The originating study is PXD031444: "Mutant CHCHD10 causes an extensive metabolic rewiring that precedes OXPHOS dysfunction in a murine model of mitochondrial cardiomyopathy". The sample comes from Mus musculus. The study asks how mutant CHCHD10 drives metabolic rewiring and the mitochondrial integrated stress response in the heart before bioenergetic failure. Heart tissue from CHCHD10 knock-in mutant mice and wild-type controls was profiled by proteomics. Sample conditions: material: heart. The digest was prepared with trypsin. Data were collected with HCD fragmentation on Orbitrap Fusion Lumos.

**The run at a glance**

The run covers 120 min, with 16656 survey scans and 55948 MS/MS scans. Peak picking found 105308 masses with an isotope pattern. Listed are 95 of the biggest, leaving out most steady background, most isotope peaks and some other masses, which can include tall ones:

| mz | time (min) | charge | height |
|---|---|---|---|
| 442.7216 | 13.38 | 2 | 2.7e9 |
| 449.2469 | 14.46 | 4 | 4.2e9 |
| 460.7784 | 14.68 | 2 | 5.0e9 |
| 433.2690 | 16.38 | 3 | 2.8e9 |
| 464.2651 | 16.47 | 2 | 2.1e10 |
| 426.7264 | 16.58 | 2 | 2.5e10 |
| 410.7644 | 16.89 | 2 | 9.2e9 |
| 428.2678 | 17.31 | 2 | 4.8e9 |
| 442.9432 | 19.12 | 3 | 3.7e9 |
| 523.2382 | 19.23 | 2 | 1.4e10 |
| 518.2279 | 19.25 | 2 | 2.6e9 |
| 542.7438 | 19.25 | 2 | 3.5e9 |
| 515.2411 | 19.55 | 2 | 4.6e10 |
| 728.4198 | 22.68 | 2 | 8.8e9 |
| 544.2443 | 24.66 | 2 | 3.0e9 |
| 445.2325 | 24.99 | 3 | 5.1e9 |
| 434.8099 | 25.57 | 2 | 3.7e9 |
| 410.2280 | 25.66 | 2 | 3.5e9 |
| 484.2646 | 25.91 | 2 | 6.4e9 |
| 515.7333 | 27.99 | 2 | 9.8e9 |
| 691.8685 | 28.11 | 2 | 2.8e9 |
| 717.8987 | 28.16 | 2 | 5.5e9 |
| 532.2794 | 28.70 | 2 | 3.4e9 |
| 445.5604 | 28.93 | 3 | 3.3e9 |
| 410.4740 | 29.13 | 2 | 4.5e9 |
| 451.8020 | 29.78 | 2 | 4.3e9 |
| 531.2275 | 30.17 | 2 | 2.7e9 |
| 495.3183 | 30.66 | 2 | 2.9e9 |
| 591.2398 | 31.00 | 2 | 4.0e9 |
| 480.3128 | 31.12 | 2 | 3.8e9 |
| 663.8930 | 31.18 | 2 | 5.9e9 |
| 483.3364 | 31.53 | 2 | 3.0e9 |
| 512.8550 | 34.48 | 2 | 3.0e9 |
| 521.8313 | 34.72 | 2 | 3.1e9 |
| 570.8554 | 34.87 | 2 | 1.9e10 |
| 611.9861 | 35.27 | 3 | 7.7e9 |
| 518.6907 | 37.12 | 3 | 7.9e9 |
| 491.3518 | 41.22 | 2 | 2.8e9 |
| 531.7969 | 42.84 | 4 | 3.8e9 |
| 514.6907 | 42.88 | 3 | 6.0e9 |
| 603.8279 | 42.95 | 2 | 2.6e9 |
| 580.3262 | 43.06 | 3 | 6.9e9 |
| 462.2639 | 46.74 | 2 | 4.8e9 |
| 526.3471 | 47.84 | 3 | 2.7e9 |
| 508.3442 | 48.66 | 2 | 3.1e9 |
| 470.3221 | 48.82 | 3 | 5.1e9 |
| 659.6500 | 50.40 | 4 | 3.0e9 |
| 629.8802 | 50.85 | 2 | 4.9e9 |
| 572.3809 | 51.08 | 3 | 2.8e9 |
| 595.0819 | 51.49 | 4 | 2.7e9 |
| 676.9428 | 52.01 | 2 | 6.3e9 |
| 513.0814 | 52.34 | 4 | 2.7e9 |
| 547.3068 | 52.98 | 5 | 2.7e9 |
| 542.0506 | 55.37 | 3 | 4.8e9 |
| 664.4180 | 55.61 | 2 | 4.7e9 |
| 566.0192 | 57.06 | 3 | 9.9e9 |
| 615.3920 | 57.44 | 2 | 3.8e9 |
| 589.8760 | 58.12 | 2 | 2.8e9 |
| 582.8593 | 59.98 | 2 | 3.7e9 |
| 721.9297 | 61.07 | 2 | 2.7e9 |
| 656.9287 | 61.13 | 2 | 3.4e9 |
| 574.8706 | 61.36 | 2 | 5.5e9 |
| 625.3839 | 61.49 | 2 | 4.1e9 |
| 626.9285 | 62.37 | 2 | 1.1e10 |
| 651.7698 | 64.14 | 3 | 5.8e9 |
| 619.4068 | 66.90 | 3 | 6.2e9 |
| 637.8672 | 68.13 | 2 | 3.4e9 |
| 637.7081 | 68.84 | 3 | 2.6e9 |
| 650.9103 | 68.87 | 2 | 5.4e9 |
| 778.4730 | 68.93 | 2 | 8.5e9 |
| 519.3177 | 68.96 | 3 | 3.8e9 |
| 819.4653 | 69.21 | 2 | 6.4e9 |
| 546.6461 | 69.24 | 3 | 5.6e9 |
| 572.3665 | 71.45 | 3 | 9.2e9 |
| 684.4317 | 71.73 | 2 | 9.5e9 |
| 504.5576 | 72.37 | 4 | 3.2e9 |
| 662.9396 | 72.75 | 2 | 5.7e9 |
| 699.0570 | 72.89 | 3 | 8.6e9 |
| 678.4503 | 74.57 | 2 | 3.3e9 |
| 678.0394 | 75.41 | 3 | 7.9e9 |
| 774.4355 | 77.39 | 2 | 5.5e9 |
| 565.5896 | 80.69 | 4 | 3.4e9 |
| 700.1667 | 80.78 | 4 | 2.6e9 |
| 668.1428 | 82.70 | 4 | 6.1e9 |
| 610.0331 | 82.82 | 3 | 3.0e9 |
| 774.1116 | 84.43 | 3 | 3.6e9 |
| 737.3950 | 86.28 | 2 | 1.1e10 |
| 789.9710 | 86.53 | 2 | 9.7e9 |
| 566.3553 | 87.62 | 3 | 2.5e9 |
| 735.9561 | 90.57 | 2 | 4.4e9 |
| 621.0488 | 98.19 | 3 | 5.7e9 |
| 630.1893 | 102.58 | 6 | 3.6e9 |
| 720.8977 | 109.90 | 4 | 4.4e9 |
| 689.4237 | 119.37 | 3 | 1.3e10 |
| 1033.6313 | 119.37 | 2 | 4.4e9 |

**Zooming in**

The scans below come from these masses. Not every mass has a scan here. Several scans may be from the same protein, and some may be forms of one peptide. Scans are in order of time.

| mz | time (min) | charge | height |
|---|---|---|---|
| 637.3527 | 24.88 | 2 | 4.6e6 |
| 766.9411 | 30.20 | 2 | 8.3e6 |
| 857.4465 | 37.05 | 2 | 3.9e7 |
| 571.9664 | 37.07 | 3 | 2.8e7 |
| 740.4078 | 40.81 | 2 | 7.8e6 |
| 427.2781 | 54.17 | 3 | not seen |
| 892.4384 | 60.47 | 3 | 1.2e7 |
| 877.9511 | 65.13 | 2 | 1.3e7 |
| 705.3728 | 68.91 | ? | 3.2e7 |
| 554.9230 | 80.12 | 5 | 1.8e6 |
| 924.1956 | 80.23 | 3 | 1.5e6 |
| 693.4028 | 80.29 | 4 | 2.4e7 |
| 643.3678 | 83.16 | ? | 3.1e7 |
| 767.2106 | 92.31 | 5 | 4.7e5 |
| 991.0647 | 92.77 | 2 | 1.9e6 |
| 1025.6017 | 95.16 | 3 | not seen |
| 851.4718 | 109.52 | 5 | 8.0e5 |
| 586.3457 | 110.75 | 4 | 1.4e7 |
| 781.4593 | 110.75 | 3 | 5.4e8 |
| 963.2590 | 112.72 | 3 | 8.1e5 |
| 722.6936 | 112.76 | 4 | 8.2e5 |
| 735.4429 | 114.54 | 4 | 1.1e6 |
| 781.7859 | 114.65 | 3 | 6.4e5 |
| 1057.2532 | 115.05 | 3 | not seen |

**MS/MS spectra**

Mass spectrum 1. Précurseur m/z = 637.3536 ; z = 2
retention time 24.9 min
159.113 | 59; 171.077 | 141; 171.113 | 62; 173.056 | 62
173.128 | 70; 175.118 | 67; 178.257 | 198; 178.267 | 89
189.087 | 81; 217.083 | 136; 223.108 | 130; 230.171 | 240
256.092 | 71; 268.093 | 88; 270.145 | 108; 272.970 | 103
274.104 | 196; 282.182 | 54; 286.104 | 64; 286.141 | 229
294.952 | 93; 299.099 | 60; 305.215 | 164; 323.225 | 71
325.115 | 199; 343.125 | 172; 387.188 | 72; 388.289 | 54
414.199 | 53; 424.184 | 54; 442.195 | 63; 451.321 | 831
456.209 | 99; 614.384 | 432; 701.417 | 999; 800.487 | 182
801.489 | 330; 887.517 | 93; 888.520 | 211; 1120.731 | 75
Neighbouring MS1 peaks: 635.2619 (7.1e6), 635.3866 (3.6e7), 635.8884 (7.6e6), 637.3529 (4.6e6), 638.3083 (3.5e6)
Identified fragments:
451.321 y1
614.384 y2
701.417 y3
800.487 y4
887.517 y5
171.113 b2
286.141 b3
387.188 b4
456.209 b5-H2O
171.077 internal TS-H2O
173.056 internal GD
189.087 internal TS
217.083 internal DT
256.092 internal GDT-H2O
274.104 internal GDT
305.215 cleaved tag
Best hit: IGDTSVSYK[TMTpro]
Match confidence: very strong
Lower-ranked matches: none in contention
Source protein: Lamin-B1 (Lmnb1, P14733)

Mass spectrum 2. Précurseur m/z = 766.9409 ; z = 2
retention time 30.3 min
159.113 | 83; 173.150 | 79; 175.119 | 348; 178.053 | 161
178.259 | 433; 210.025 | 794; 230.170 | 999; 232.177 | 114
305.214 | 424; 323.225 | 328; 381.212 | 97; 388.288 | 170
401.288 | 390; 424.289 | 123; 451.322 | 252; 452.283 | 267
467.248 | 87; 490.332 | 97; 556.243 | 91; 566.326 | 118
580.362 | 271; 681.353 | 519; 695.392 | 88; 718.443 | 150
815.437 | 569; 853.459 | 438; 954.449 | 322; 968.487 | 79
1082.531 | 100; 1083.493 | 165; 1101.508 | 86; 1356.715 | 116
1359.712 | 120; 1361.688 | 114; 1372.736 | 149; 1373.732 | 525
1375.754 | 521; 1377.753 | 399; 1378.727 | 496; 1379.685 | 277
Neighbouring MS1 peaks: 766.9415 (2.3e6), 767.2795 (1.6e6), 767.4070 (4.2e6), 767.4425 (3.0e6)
Identified fragments:
175.119 y1
401.288 y3
815.437 y7
490.332 b2
718.443 b4
305.214 cleaved tag
Best hit: GK[TMTpro]LDGNQDLIR
Match confidence: moderate
Lower-ranked matches: none in contention
Source protein: Isocitrate dehydrogenase [NADP], mitochondrial (Idh2, P54071), if the peptide is right

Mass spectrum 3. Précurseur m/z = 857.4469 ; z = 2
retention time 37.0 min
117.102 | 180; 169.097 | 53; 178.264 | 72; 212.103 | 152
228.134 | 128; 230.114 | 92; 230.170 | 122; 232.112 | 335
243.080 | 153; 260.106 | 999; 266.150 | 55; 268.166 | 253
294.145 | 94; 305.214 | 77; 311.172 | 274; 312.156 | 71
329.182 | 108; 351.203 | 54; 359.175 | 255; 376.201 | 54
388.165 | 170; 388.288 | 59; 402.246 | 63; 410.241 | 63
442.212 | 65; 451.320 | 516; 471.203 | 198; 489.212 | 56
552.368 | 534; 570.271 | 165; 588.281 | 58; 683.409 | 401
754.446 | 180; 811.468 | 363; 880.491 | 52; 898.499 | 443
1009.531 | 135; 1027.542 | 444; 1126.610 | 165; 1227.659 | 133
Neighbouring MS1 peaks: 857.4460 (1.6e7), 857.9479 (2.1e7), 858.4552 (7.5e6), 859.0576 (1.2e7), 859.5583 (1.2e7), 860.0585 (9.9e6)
Identified fragments:
451.320 y1
552.368 y2
683.409 y3
754.446 y4
811.468 y5
898.499 y6
1027.542 y7
1126.610 y8
1227.659 y9
260.106 b2
359.175 b3
588.281 b5
880.491 y6-H2O
1009.531 y7-H2O
570.271 b5-H2O
232.112 a2
212.103 internal QT-H2O
228.134 internal VQ
230.114 internal QT
311.172 internal VQT-H2O
329.182 internal VQT
388.165 internal C[Carbamidomethyl]VQ
489.212 internal C[Carbamidomethyl]VQT
305.214 cleaved tag
Best hit: VC[Carbamidomethyl]VQTVESGAMTK[TMTpro]
Match confidence: very strong
Lower-ranked matches: none in contention
Source protein: Isocitrate dehydrogenase [NADP], mitochondrial (Idh2, P54071)

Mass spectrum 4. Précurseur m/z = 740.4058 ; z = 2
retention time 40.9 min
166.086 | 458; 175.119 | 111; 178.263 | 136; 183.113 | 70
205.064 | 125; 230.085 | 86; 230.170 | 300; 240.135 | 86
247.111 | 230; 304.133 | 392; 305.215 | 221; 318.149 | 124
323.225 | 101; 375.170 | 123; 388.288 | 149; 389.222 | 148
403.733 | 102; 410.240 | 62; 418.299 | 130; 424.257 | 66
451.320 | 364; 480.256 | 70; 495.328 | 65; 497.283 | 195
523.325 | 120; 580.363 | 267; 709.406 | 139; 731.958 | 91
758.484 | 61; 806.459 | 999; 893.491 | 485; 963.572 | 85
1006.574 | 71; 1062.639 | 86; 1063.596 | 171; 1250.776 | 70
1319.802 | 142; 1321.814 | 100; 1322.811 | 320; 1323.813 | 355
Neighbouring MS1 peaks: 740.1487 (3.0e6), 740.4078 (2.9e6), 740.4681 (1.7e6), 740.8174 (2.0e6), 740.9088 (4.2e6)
Identified fragments:
451.320 y1
580.363 y2
709.406 y3
806.459 y4
893.491 y5
1006.574 y6
1063.596 y7
247.111 b2
304.133 b3
183.113 b2-CH4SO
240.135 b3-CH4SO
410.240 b5-CH4SO
523.325 b6-CH4SO
205.064 internal M[Oxidation]G
318.149 internal M[Oxidation]GL
375.170 internal M[Oxidation]GLG
305.215 cleaved tag
Best hit: VM[Oxidation]GLGLSPEEK[TMTpro]
Match confidence: very strong
Lower-ranked matches: none in contention
Source protein: Apoptosis-inducing factor 1, mitochondrial (Aifm1, Q9Z0X1)

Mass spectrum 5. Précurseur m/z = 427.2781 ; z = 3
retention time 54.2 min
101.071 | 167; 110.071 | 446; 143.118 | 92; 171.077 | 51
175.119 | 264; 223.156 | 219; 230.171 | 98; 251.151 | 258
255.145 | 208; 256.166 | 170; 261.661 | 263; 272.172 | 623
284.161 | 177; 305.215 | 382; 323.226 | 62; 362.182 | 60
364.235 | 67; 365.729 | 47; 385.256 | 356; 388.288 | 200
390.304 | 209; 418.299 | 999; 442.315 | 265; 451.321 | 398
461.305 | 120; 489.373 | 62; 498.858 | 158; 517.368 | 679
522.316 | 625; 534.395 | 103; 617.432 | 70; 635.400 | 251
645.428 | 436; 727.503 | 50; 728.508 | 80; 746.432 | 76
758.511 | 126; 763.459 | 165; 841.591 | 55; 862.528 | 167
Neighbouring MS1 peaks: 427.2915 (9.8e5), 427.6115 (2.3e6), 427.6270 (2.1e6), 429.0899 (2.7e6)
Identified fragments:
175.119 y1
272.172 y2
385.256 y3
522.316 y4
261.661 y4++
635.400 y5
763.459 y6
862.528 y7
418.299 b1
517.368 b2
645.428 b3
758.511 b4
255.145 y2-NH3
746.432 y6-NH3
390.304 a1
489.373 a2
617.432 a3
223.156 internal IH-CO
251.151 internal IH
364.235 internal IHI
101.071 immonium Q
110.071 immonium H
305.215 cleaved tag
Best hit: [TMTpro]-LVQIHIPR
Match confidence: very strong
Lower-ranked matches: none in contention
Source protein: Alpha-1-antitrypsin 1-2 (Serpina1b, P22599)

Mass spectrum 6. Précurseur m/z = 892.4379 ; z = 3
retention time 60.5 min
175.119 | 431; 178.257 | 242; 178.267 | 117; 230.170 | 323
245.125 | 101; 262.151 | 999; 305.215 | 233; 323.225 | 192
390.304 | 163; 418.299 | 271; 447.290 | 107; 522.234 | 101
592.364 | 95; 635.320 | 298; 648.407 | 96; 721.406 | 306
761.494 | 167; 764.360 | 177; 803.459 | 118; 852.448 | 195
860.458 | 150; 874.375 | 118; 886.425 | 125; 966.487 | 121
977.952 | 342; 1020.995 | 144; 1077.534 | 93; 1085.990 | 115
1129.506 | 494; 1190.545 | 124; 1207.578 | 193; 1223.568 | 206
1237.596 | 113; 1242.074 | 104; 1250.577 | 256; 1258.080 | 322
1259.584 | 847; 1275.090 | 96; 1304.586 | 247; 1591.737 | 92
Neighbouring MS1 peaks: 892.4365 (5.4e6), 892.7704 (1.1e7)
Identified fragments:
175.119 y1
262.151 y2
522.234 y4
635.320 y5
764.360 y6
1207.578 y10
977.952 y17++
1085.990 y19++
1129.506 y20++
418.299 b1
592.364 b3
721.406 b4
852.448 b5
966.487 b6
1020.995 b16++
1077.534 b17++
245.125 y2-NH3
1190.545 y10-NH3
1304.586 y11-NH3
1591.737 y14-NH3
1237.596 b9-H2O
390.304 a1
886.425 precursor-H2O+++
305.215 cleaved tag
Best hit: [TMTpro]-LSSEMNTSTVNSAREELMESR
Match confidence: very strong
Lower-ranked matches: none in contention
Source protein: Lamin-B1 (Lmnb1, P14733)

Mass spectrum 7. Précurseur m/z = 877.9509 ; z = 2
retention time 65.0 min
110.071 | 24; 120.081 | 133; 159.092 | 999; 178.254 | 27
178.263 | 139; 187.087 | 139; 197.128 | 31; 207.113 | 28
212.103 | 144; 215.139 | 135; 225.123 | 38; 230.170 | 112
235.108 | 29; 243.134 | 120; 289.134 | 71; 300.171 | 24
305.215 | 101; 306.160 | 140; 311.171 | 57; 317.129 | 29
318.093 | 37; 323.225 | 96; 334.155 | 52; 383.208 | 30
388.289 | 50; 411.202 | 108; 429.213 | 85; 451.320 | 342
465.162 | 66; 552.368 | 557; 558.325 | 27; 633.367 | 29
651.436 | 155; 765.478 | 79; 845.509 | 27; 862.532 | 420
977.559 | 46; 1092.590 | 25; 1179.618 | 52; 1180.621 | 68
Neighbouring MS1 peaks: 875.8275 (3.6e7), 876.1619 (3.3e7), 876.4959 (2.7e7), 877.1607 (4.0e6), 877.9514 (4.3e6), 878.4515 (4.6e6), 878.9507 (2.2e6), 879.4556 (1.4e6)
Identified fragments:
451.320 y1
552.368 y2
651.436 y3
765.478 y4
862.532 y5
977.559 y6
1092.590 y7
1179.618 y8
243.134 b2
429.213 b3
845.509 y5-NH3
225.123 b2-H2O
411.202 b3-H2O
215.139 a2
207.113 internal FS-CO
212.103 internal PN
235.108 internal FS
300.171 internal LW
306.160 internal WF-CO
311.171 internal PNV
318.093 internal SDD
334.155 internal WF
465.162 internal FSDD
120.081 immonium F
159.092 immonium W
305.215 cleaved tag
1180.621 y8 isotope
Best hit: ELWFSDDPNVTK[TMTpro]
Match confidence: very strong
Lower-ranked matches: none in contention
Source protein: Apoptosis-inducing factor 1, mitochondrial (Aifm1, Q9Z0X1)

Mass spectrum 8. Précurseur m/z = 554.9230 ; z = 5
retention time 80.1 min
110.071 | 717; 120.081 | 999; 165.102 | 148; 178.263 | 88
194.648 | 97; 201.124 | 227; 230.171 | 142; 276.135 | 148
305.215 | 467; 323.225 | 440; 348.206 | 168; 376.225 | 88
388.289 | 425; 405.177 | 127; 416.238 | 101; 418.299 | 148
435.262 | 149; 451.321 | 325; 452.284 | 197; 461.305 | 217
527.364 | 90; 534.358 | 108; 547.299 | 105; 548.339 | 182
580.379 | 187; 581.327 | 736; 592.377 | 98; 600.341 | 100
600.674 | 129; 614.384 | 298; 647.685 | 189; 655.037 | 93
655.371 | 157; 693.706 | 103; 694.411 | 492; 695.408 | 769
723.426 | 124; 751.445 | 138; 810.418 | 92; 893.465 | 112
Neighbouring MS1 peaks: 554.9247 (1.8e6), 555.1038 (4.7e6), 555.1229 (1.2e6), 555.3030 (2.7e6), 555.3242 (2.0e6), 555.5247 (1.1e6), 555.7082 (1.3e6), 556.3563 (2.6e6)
Identified fragments:
451.321 y1
614.384 y2
751.445 y3
376.225 y3++
592.377 y4++
723.426 y6++
655.037 y10+++
580.379 b2
695.408 b3
348.206 b3++
276.135 internal FQ
405.177 internal FQE
548.339 internal K[TMTpro]D
110.071 immonium H
120.081 immonium F
305.215 cleaved tag
655.371 y10+++ isotope
Best hit: FK[TMTpro]DIFQEIFDK[TMTpro]HYK[TMTpro]
Match confidence: very strong
Lower-ranked matches: none in contention
Source protein: Isocitrate dehydrogenase [NADP], mitochondrial (Idh2, P54071)

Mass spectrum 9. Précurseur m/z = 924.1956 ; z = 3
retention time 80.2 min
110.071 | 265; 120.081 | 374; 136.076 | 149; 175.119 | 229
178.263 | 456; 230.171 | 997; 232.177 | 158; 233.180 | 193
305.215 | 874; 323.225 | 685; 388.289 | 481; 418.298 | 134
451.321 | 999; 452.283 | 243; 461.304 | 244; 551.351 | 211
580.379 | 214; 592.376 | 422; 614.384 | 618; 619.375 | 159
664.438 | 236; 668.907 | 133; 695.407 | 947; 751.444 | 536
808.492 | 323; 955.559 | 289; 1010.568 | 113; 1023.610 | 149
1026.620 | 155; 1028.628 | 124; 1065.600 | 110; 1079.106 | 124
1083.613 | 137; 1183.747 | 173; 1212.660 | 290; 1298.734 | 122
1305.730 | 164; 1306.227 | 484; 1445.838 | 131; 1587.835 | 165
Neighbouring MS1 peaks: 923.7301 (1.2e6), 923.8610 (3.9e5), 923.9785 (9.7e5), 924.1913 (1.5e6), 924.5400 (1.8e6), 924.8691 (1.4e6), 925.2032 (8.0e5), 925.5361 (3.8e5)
The same neutral mass as scan 8, at another charge and at about the same time. Recurring here: that scan's b2, b3, y1, y2, y3 and y4++.
Identified fragments:
451.321 y1
614.384 y2
751.444 y3
1183.747 y4
592.376 y4++
1445.838 y6
580.379 b2
695.407 b3
808.492 b4
955.559 b5
1083.613 b6
1212.660 b7
1587.835 b10
1010.568 b11++
1079.106 b12++
1065.600 b6-H2O
110.071 immonium H
120.081 immonium F
136.076 immonium Y
305.215 cleaved tag
Best hit: FK[TMTpro]DIFQEIFDK[TMTpro]HYK[TMTpro]
Match confidence: very strong
Lower-ranked matches: none in contention
Source protein: Isocitrate dehydrogenase [NADP], mitochondrial (Idh2, P54071)

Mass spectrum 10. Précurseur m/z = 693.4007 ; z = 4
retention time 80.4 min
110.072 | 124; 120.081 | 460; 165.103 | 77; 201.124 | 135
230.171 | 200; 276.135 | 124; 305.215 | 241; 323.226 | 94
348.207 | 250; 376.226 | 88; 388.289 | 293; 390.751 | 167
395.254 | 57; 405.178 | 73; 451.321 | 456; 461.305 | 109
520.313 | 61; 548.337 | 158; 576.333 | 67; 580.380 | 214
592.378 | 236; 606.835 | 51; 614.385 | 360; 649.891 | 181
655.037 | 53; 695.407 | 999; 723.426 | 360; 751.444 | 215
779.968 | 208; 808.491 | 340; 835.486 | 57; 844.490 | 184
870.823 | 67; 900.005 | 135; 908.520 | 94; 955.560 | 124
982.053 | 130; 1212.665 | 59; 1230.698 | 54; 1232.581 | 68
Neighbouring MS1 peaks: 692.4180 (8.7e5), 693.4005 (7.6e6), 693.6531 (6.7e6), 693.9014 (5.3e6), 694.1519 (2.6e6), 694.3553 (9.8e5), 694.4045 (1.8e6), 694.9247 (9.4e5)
Same neutral mass as scan 8, at another charge and at about the same time. The peaks in common include that scan's b3++, y1, y2, y3, y3++, y4++, y6++ and y10+++.
Identified fragments:
451.321 y1
614.385 y2
751.444 y3
376.226 y3++
592.378 y4++
395.254 y4+++
649.891 y5++
723.426 y6++
779.968 y7++
520.313 y7+++
844.490 y8++
908.520 y9++
982.053 y10++
655.037 y10+++
580.380 b2
695.407 b3
348.207 b3++
808.491 b4
955.560 b5
1212.665 b7
606.835 b7++
835.486 y8-H2O++
900.005 y9-NH3++
276.135 internal FQ
405.178 internal FQE
548.337 internal K[TMTpro]D
110.072 immonium H
120.081 immonium F
305.215 cleaved tag
Best hit: FK[TMTpro]DIFQEIFDK[TMTpro]HYK[TMTpro]
Match confidence: very strong
Lower-ranked matches: none in contention
Source protein: Isocitrate dehydrogenase [NADP], mitochondrial (Idh2, P54071)

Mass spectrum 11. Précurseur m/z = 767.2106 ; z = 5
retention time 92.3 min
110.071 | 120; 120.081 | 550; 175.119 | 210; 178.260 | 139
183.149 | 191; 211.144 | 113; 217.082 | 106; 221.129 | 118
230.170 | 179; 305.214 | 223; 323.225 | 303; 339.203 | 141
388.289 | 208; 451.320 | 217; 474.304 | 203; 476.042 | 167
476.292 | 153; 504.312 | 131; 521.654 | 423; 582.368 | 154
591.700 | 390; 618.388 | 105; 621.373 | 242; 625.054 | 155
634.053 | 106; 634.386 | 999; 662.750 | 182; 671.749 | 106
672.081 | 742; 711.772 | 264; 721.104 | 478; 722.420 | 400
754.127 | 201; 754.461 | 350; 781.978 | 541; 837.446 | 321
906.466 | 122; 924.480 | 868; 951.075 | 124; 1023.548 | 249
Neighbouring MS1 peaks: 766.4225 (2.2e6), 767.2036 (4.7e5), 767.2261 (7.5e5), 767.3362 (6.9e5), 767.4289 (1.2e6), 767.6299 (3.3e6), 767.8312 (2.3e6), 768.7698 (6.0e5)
Identified fragments: nothing assigned
Best hit: unidentified

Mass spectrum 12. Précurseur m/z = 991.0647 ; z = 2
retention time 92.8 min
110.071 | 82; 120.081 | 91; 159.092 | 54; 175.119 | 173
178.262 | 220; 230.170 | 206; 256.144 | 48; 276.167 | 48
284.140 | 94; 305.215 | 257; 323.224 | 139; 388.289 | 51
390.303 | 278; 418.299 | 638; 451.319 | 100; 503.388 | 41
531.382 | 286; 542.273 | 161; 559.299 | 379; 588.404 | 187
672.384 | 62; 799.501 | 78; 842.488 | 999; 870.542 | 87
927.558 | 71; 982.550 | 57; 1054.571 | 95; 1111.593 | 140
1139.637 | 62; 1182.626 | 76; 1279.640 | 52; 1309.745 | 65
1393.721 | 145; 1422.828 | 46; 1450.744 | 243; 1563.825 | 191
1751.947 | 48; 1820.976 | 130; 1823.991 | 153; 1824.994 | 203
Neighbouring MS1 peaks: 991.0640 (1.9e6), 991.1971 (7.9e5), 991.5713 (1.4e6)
Identified fragments:
175.119 y1
276.167 y2
559.299 y4
672.384 y5
842.488 y7
1054.571 y9
1111.593 y10
1182.626 y11
1393.721 y13
1450.744 y14
1563.825 y15
418.299 b1
531.382 b2
588.404 b3
799.501 b5
870.542 b6
927.558 b7
1139.637 b9
1309.745 b11
1422.828 b12
542.273 y4-NH3
1279.640 y12-NH3
390.303 a1
503.388 a2
982.550 precursor-NH3++
256.144 internal PW-CO
284.140 internal PW
159.092 immonium W
305.215 cleaved tag
Best hit: [TMTpro]-LLGPNAGPDGLIPWTR
Match confidence: very strong
Lower-ranked matches: none in contention
Source protein: Signal transducer and activator of transcription 1 (Stat1, P42225)

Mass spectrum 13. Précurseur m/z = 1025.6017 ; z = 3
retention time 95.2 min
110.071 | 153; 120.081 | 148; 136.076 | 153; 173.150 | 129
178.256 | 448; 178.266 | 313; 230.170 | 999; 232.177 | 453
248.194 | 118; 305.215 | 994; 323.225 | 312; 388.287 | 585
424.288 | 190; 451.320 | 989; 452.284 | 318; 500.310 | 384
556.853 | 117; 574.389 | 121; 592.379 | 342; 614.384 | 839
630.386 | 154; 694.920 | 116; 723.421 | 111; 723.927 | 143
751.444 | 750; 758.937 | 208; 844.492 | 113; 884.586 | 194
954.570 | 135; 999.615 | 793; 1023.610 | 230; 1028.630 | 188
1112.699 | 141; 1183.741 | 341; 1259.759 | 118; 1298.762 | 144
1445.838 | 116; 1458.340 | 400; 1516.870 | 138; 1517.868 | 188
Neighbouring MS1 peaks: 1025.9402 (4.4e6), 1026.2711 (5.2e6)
Compared with scan 8, this peptide measures about 304.20 Da heavier. Recurring here: that scan's y1, y2, y3, y4++ and y6++. Shifted by that mass, divided by the ion's charge: scan 8's b2 to 884.586, b3 to 999.615, b3++ to 500.310.
Identified fragments:
451.320 y1
614.384 y2
751.444 y3
1183.741 y4
592.379 y4++
1298.762 y5
1445.838 y6
723.421 y6++
844.492 y8++
452.284 b1
884.586 b2
999.615 b3
500.310 b3++
1112.699 b4
556.853 b4++
1259.759 b5
630.386 b5++
1516.870 b7
758.937 b7++
424.288 a1
110.071 immonium H
120.081 immonium F
136.076 immonium Y
305.215 cleaved tag
723.927 y6++ isotope
1517.868 b7 isotope
Best hit: [TMTpro]-FK[TMTpro]DIFQEIFDK[TMTpro]HYK[TMTpro]
Match confidence: very strong
Lower-ranked matches: none in contention
Source protein: Isocitrate dehydrogenase [NADP], mitochondrial (Idh2, P54071)

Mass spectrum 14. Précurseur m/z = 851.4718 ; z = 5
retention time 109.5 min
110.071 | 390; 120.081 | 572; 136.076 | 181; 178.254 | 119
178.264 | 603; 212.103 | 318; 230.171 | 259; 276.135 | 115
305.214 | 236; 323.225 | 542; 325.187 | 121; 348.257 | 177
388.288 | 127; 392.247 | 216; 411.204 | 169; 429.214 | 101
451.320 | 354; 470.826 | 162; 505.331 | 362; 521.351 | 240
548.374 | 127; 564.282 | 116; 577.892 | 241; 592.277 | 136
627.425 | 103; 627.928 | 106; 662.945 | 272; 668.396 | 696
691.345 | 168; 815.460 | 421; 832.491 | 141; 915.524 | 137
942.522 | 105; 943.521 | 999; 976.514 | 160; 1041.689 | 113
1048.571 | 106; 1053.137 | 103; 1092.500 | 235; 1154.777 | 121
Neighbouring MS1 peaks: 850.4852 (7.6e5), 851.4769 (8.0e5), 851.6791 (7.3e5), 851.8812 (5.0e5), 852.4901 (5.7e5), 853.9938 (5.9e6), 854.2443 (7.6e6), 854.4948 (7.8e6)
Identified fragments:
451.320 y1
470.826 y3++
1041.689 y4
521.351 y4++
1154.777 y5
577.892 y5++
627.425 y6++
662.945 y7++
392.247 b1
505.331 b2
668.396 b3
815.460 b4
943.521 b5
915.524 a5
212.103 internal PN
276.135 internal FQ
325.187 internal LPN
429.214 internal PPSF
592.277 internal PPSFY
691.345 internal PPSFYV
120.081 immonium F
136.076 immonium Y
305.214 cleaved tag
627.928 y6++ isotope
Best hit: [TMTpro]-SIYFQPPSFYVSAQDLPNIEN[Deamidated]GGVAVLTGK[TMTpro]K[TMTpro]
Match confidence: weak
Lower-ranked matches: [TMTpro]-SIYFQPPSFYVSAQ[Deamidated]DLPNIENGGVAVLTGK[TMTpro]K[TMTpro] - very weak; [TMTpro]-SIYFQPPSFYVSAQDLPNIENGGVAVLTGK[TMTpro]K[TMTpro] via the M+1 peak - very weak; [TMTpro]-SIYFQPPSFYVSAQDLPN[Deamidated]IENGGVAVLTGK[TMTpro]K[TMTpro] - very weak
Source protein: Apoptosis-inducing factor 1, mitochondrial (Aifm1, Q9Z0X1)

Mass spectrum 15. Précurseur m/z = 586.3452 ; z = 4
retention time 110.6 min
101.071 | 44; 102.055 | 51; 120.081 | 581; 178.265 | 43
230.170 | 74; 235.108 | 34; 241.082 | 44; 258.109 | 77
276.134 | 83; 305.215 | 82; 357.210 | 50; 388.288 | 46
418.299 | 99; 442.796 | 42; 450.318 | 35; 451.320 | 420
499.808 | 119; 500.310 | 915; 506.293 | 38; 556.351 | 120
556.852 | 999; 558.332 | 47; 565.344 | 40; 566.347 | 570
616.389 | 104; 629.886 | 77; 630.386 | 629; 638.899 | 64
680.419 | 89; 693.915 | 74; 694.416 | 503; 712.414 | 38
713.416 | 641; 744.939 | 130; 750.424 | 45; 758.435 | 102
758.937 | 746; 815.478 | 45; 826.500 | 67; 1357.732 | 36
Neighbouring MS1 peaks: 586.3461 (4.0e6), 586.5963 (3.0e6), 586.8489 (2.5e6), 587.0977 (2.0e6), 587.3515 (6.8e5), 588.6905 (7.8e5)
Against scan 13, the neutral mass is about 732.43 Da lighter. Shared peaks include scan 13's b3++, b4++, b5++, b7++ and y1. Shifted by that mass, divided by the ion's charge: that scan's y6 to 713.416 (y3 here), y6++ to 357.210 (y3++ here).
Identified fragments:
451.320 y1
566.347 y2
713.416 y3
357.210 y3++
826.500 y4
442.796 b2++
500.310 b3++
556.852 b4++
630.386 b5++
694.416 b6++
758.937 b7++
815.478 b8++
750.424 b7-NH3++
258.109 internal QE
276.134 internal FQ
101.071 immonium Q
102.055 immonium E
120.081 immonium F
305.215 cleaved tag
Best hit: [TMTpro]-FK[TMTpro]DIFQEIFDK[TMTpro]
Match confidence: very strong
Lower-ranked matches: none in contention
Source protein: Isocitrate dehydrogenase [NADP], mitochondrial (Idh2, P54071)

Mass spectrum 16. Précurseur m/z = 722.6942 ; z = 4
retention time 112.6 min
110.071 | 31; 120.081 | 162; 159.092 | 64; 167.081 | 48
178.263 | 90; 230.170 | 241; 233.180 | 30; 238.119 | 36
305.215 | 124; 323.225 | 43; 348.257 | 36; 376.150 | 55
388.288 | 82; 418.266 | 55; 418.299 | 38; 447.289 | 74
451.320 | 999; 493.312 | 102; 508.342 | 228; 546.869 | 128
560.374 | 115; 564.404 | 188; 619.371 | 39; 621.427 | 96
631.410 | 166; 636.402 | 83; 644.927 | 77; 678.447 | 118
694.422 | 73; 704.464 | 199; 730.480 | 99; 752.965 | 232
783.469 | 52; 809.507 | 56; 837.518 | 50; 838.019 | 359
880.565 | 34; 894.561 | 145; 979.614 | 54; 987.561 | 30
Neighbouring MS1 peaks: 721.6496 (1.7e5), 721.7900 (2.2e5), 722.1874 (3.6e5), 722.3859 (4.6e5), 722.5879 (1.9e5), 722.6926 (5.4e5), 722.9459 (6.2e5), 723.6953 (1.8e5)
Identified fragments:
451.320 y1
508.342 y2
636.402 y3
783.469 y4
987.561 y6
418.299 b1
546.869 b4++
644.927 b6++
752.965 b8++
809.507 b9++
838.019 b10++
894.561 b11++
979.614 b13++
619.371 y3-NH3
120.081 immonium F
305.215 cleaved tag
Best hit: [TMTpro]-ILK[TMTpro]EPVTDIGLLGFFQGK[TMTpro]
Match confidence: very strong
Lower-ranked matches: none in contention
Source protein: Isochorismatase domain-containing protein 2B (Isoc2b, Q9DCC7)
Probably co-isolated: [TMTpro]-AAIAVPSAPYDITC[Carbamidomethyl]LESFRDSMVLGWK[TMTpro], charge 5, m/z 721.98; its peaks: b2 447.289, b3 560.374, b4 631.410, y3 694.422, b5 730.480

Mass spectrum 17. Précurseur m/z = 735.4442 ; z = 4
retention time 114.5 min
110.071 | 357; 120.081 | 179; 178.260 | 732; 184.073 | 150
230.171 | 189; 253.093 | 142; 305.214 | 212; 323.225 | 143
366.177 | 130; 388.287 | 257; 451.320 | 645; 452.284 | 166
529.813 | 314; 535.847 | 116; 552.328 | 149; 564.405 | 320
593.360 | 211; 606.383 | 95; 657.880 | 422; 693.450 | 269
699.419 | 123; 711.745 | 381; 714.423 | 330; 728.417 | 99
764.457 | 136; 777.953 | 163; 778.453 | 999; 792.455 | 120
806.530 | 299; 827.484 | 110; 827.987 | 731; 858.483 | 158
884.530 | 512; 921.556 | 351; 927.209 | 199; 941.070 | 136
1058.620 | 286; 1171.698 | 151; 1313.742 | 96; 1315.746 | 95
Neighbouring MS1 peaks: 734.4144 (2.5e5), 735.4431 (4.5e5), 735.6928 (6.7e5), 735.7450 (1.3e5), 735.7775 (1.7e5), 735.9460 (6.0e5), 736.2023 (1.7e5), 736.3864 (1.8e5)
Identified fragments:
451.320 y1
564.405 y2
693.450 y3
806.530 y4
921.556 y5
1058.620 y6
529.813 y6++
1171.698 y7
452.284 b1
535.847 b4++
593.360 b5++
657.880 b6++
714.423 b7++
778.453 b8++
827.987 b9++
884.530 b10++
941.070 b11++
711.745 b13+++
792.455 b15+++
253.093 internal HD
366.177 internal LHD
110.071 immonium H
120.081 immonium F
305.214 cleaved tag
Best hit: [TMTpro]-FVSK[TMTpro]DELQVLLHDLELK[TMTpro]
Match confidence: very strong
Lower-ranked matches: none in contention
Source protein: SUN domain-containing protein 1 (Sun1, Q9D666)

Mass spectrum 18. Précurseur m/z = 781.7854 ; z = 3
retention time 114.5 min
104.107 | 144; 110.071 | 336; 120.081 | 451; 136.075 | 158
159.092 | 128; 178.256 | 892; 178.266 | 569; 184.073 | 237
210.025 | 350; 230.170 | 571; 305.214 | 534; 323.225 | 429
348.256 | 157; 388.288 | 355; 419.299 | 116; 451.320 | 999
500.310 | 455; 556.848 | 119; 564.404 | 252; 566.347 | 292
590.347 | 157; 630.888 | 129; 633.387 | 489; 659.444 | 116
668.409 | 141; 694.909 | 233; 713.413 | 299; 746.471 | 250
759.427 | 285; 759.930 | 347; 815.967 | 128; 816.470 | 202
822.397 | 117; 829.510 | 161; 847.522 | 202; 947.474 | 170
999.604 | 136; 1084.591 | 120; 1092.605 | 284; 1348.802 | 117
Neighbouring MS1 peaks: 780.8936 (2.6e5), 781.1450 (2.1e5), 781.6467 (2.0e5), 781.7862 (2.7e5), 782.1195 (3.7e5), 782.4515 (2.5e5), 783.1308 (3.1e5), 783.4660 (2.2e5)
Compared with scan 15, this peptide measures about 0.98 Da heavier. Recurring here: that scan's b3++, b4++, y1, y2 and y3. Moved by the same mass, divided by the ion's charge: scan 15's b6++ to 694.909, b7++ to 759.427, b8++ to 815.967.
Identified fragments:
451.320 y1
566.347 y2
713.413 y3
1084.591 y6
999.604 b3
500.310 b3++
556.848 b4++
694.909 b6++
759.427 b7++
815.967 b8++
120.081 immonium F
305.214 cleaved tag
759.930 b7++ isotope
816.470 b8++ isotope
Best hit: [TMTpro]-FK[TMTpro]DIFQ[Deamidated]EIFDK[TMTpro]
Match confidence: very strong
Lower-ranked matches: none in contention
Source protein: Isocitrate dehydrogenase [NADP], mitochondrial (Idh2, P54071)

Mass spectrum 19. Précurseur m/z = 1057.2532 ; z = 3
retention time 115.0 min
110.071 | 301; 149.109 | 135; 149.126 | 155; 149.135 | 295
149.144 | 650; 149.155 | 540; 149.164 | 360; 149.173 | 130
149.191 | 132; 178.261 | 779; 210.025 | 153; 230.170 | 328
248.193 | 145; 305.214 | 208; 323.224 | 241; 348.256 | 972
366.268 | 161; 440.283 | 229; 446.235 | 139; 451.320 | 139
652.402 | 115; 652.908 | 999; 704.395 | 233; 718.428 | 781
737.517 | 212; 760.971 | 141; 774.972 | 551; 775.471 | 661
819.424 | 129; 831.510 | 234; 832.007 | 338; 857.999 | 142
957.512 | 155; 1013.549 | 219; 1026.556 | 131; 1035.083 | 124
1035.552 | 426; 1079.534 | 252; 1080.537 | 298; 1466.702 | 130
Identified fragments: nothing assigned
Best hit: no peptide assigned

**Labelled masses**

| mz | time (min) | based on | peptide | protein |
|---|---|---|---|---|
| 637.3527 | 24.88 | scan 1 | IGDTSVSYK[TMTpro] | Lmnb1 |
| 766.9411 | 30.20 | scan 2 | GK[TMTpro]LDGNQDLIR (uncertain) | Idh2, if the peptide is right |
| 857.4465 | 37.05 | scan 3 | VC[Carbamidomethyl]VQTVESGAMTK[TMTpro] | Idh2 |
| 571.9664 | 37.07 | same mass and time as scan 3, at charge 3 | VC[Carbamidomethyl]VQTVESGAMTK[TMTpro] | Idh2 |
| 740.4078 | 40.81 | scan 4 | VM[Oxidation]GLGLSPEEK[TMTpro] | Aifm1 |
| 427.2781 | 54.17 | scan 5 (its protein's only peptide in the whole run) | [TMTpro]-LVQIHIPR | Serpina1b (rests on one peptide) |
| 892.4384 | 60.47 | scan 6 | [TMTpro]-LSSEMNTSTVNSAREELMESR | Lmnb1 |
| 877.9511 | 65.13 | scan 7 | ELWFSDDPNVTK[TMTpro] | Aifm1 |
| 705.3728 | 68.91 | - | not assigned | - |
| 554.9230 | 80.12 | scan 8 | FK[TMTpro]DIFQEIFDK[TMTpro]HYK[TMTpro] | Idh2 |
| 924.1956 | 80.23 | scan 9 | FK[TMTpro]DIFQEIFDK[TMTpro]HYK[TMTpro] | Idh2 |
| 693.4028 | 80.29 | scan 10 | FK[TMTpro]DIFQEIFDK[TMTpro]HYK[TMTpro] | Idh2 |
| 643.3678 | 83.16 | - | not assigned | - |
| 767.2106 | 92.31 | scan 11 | not assigned | - |
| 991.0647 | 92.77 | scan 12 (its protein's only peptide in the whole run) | [TMTpro]-LLGPNAGPDGLIPWTR | Stat1 (rests on one peptide) |
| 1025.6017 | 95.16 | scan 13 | [TMTpro]-FK[TMTpro]DIFQEIFDK[TMTpro]HYK[TMTpro] | Idh2 |
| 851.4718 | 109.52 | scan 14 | [TMTpro]-SIYFQPPSFYVSAQDLPNIEN[Deamidated]GGVAVLTGK[TMTpro]K[TMTpro] (uncertain) | Aifm1 |
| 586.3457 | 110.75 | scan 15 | [TMTpro]-FK[TMTpro]DIFQEIFDK[TMTpro] | Idh2 |
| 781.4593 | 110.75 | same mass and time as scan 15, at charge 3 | [TMTpro]-FK[TMTpro]DIFQEIFDK[TMTpro] | Idh2 |
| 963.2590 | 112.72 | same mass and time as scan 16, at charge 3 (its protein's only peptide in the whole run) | [TMTpro]-ILK[TMTpro]EPVTDIGLLGFFQGK[TMTpro] | Isoc2b (rests on one peptide) |
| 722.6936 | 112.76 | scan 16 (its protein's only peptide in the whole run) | [TMTpro]-ILK[TMTpro]EPVTDIGLLGFFQGK[TMTpro] | Isoc2b (rests on one peptide) |
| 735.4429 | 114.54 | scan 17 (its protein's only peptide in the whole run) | [TMTpro]-FVSK[TMTpro]DELQVLLHDLELK[TMTpro] | Sun1 (rests on one peptide) |
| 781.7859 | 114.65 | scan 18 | [TMTpro]-FK[TMTpro]DIFQ[Deamidated]EIFDK[TMTpro] | Idh2 |
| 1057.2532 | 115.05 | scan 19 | not assigned | - |

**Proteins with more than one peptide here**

- Scans 1 and 6: 2 peptides of Lamin-B1 (Lmnb1, P14733). These scans cover residues 278-298 and 476-484 of its 588 residues.
- Scans 3, 8, 9, 10, 13, 15 and 18: 3 peptides of Isocitrate dehydrogenase [NADP], mitochondrial (Idh2, P54071). These scans cover residues 262-275 and 401-413 of its 452 residues. Scan 2 may belong here too.
- Scans 4, 7 and 14: 3 peptides of Apoptosis-inducing factor 1, mitochondrial (Aifm1, Q9Z0X1). These scans cover residues 98-108, 177-188 and 201-231 of its 612 residues.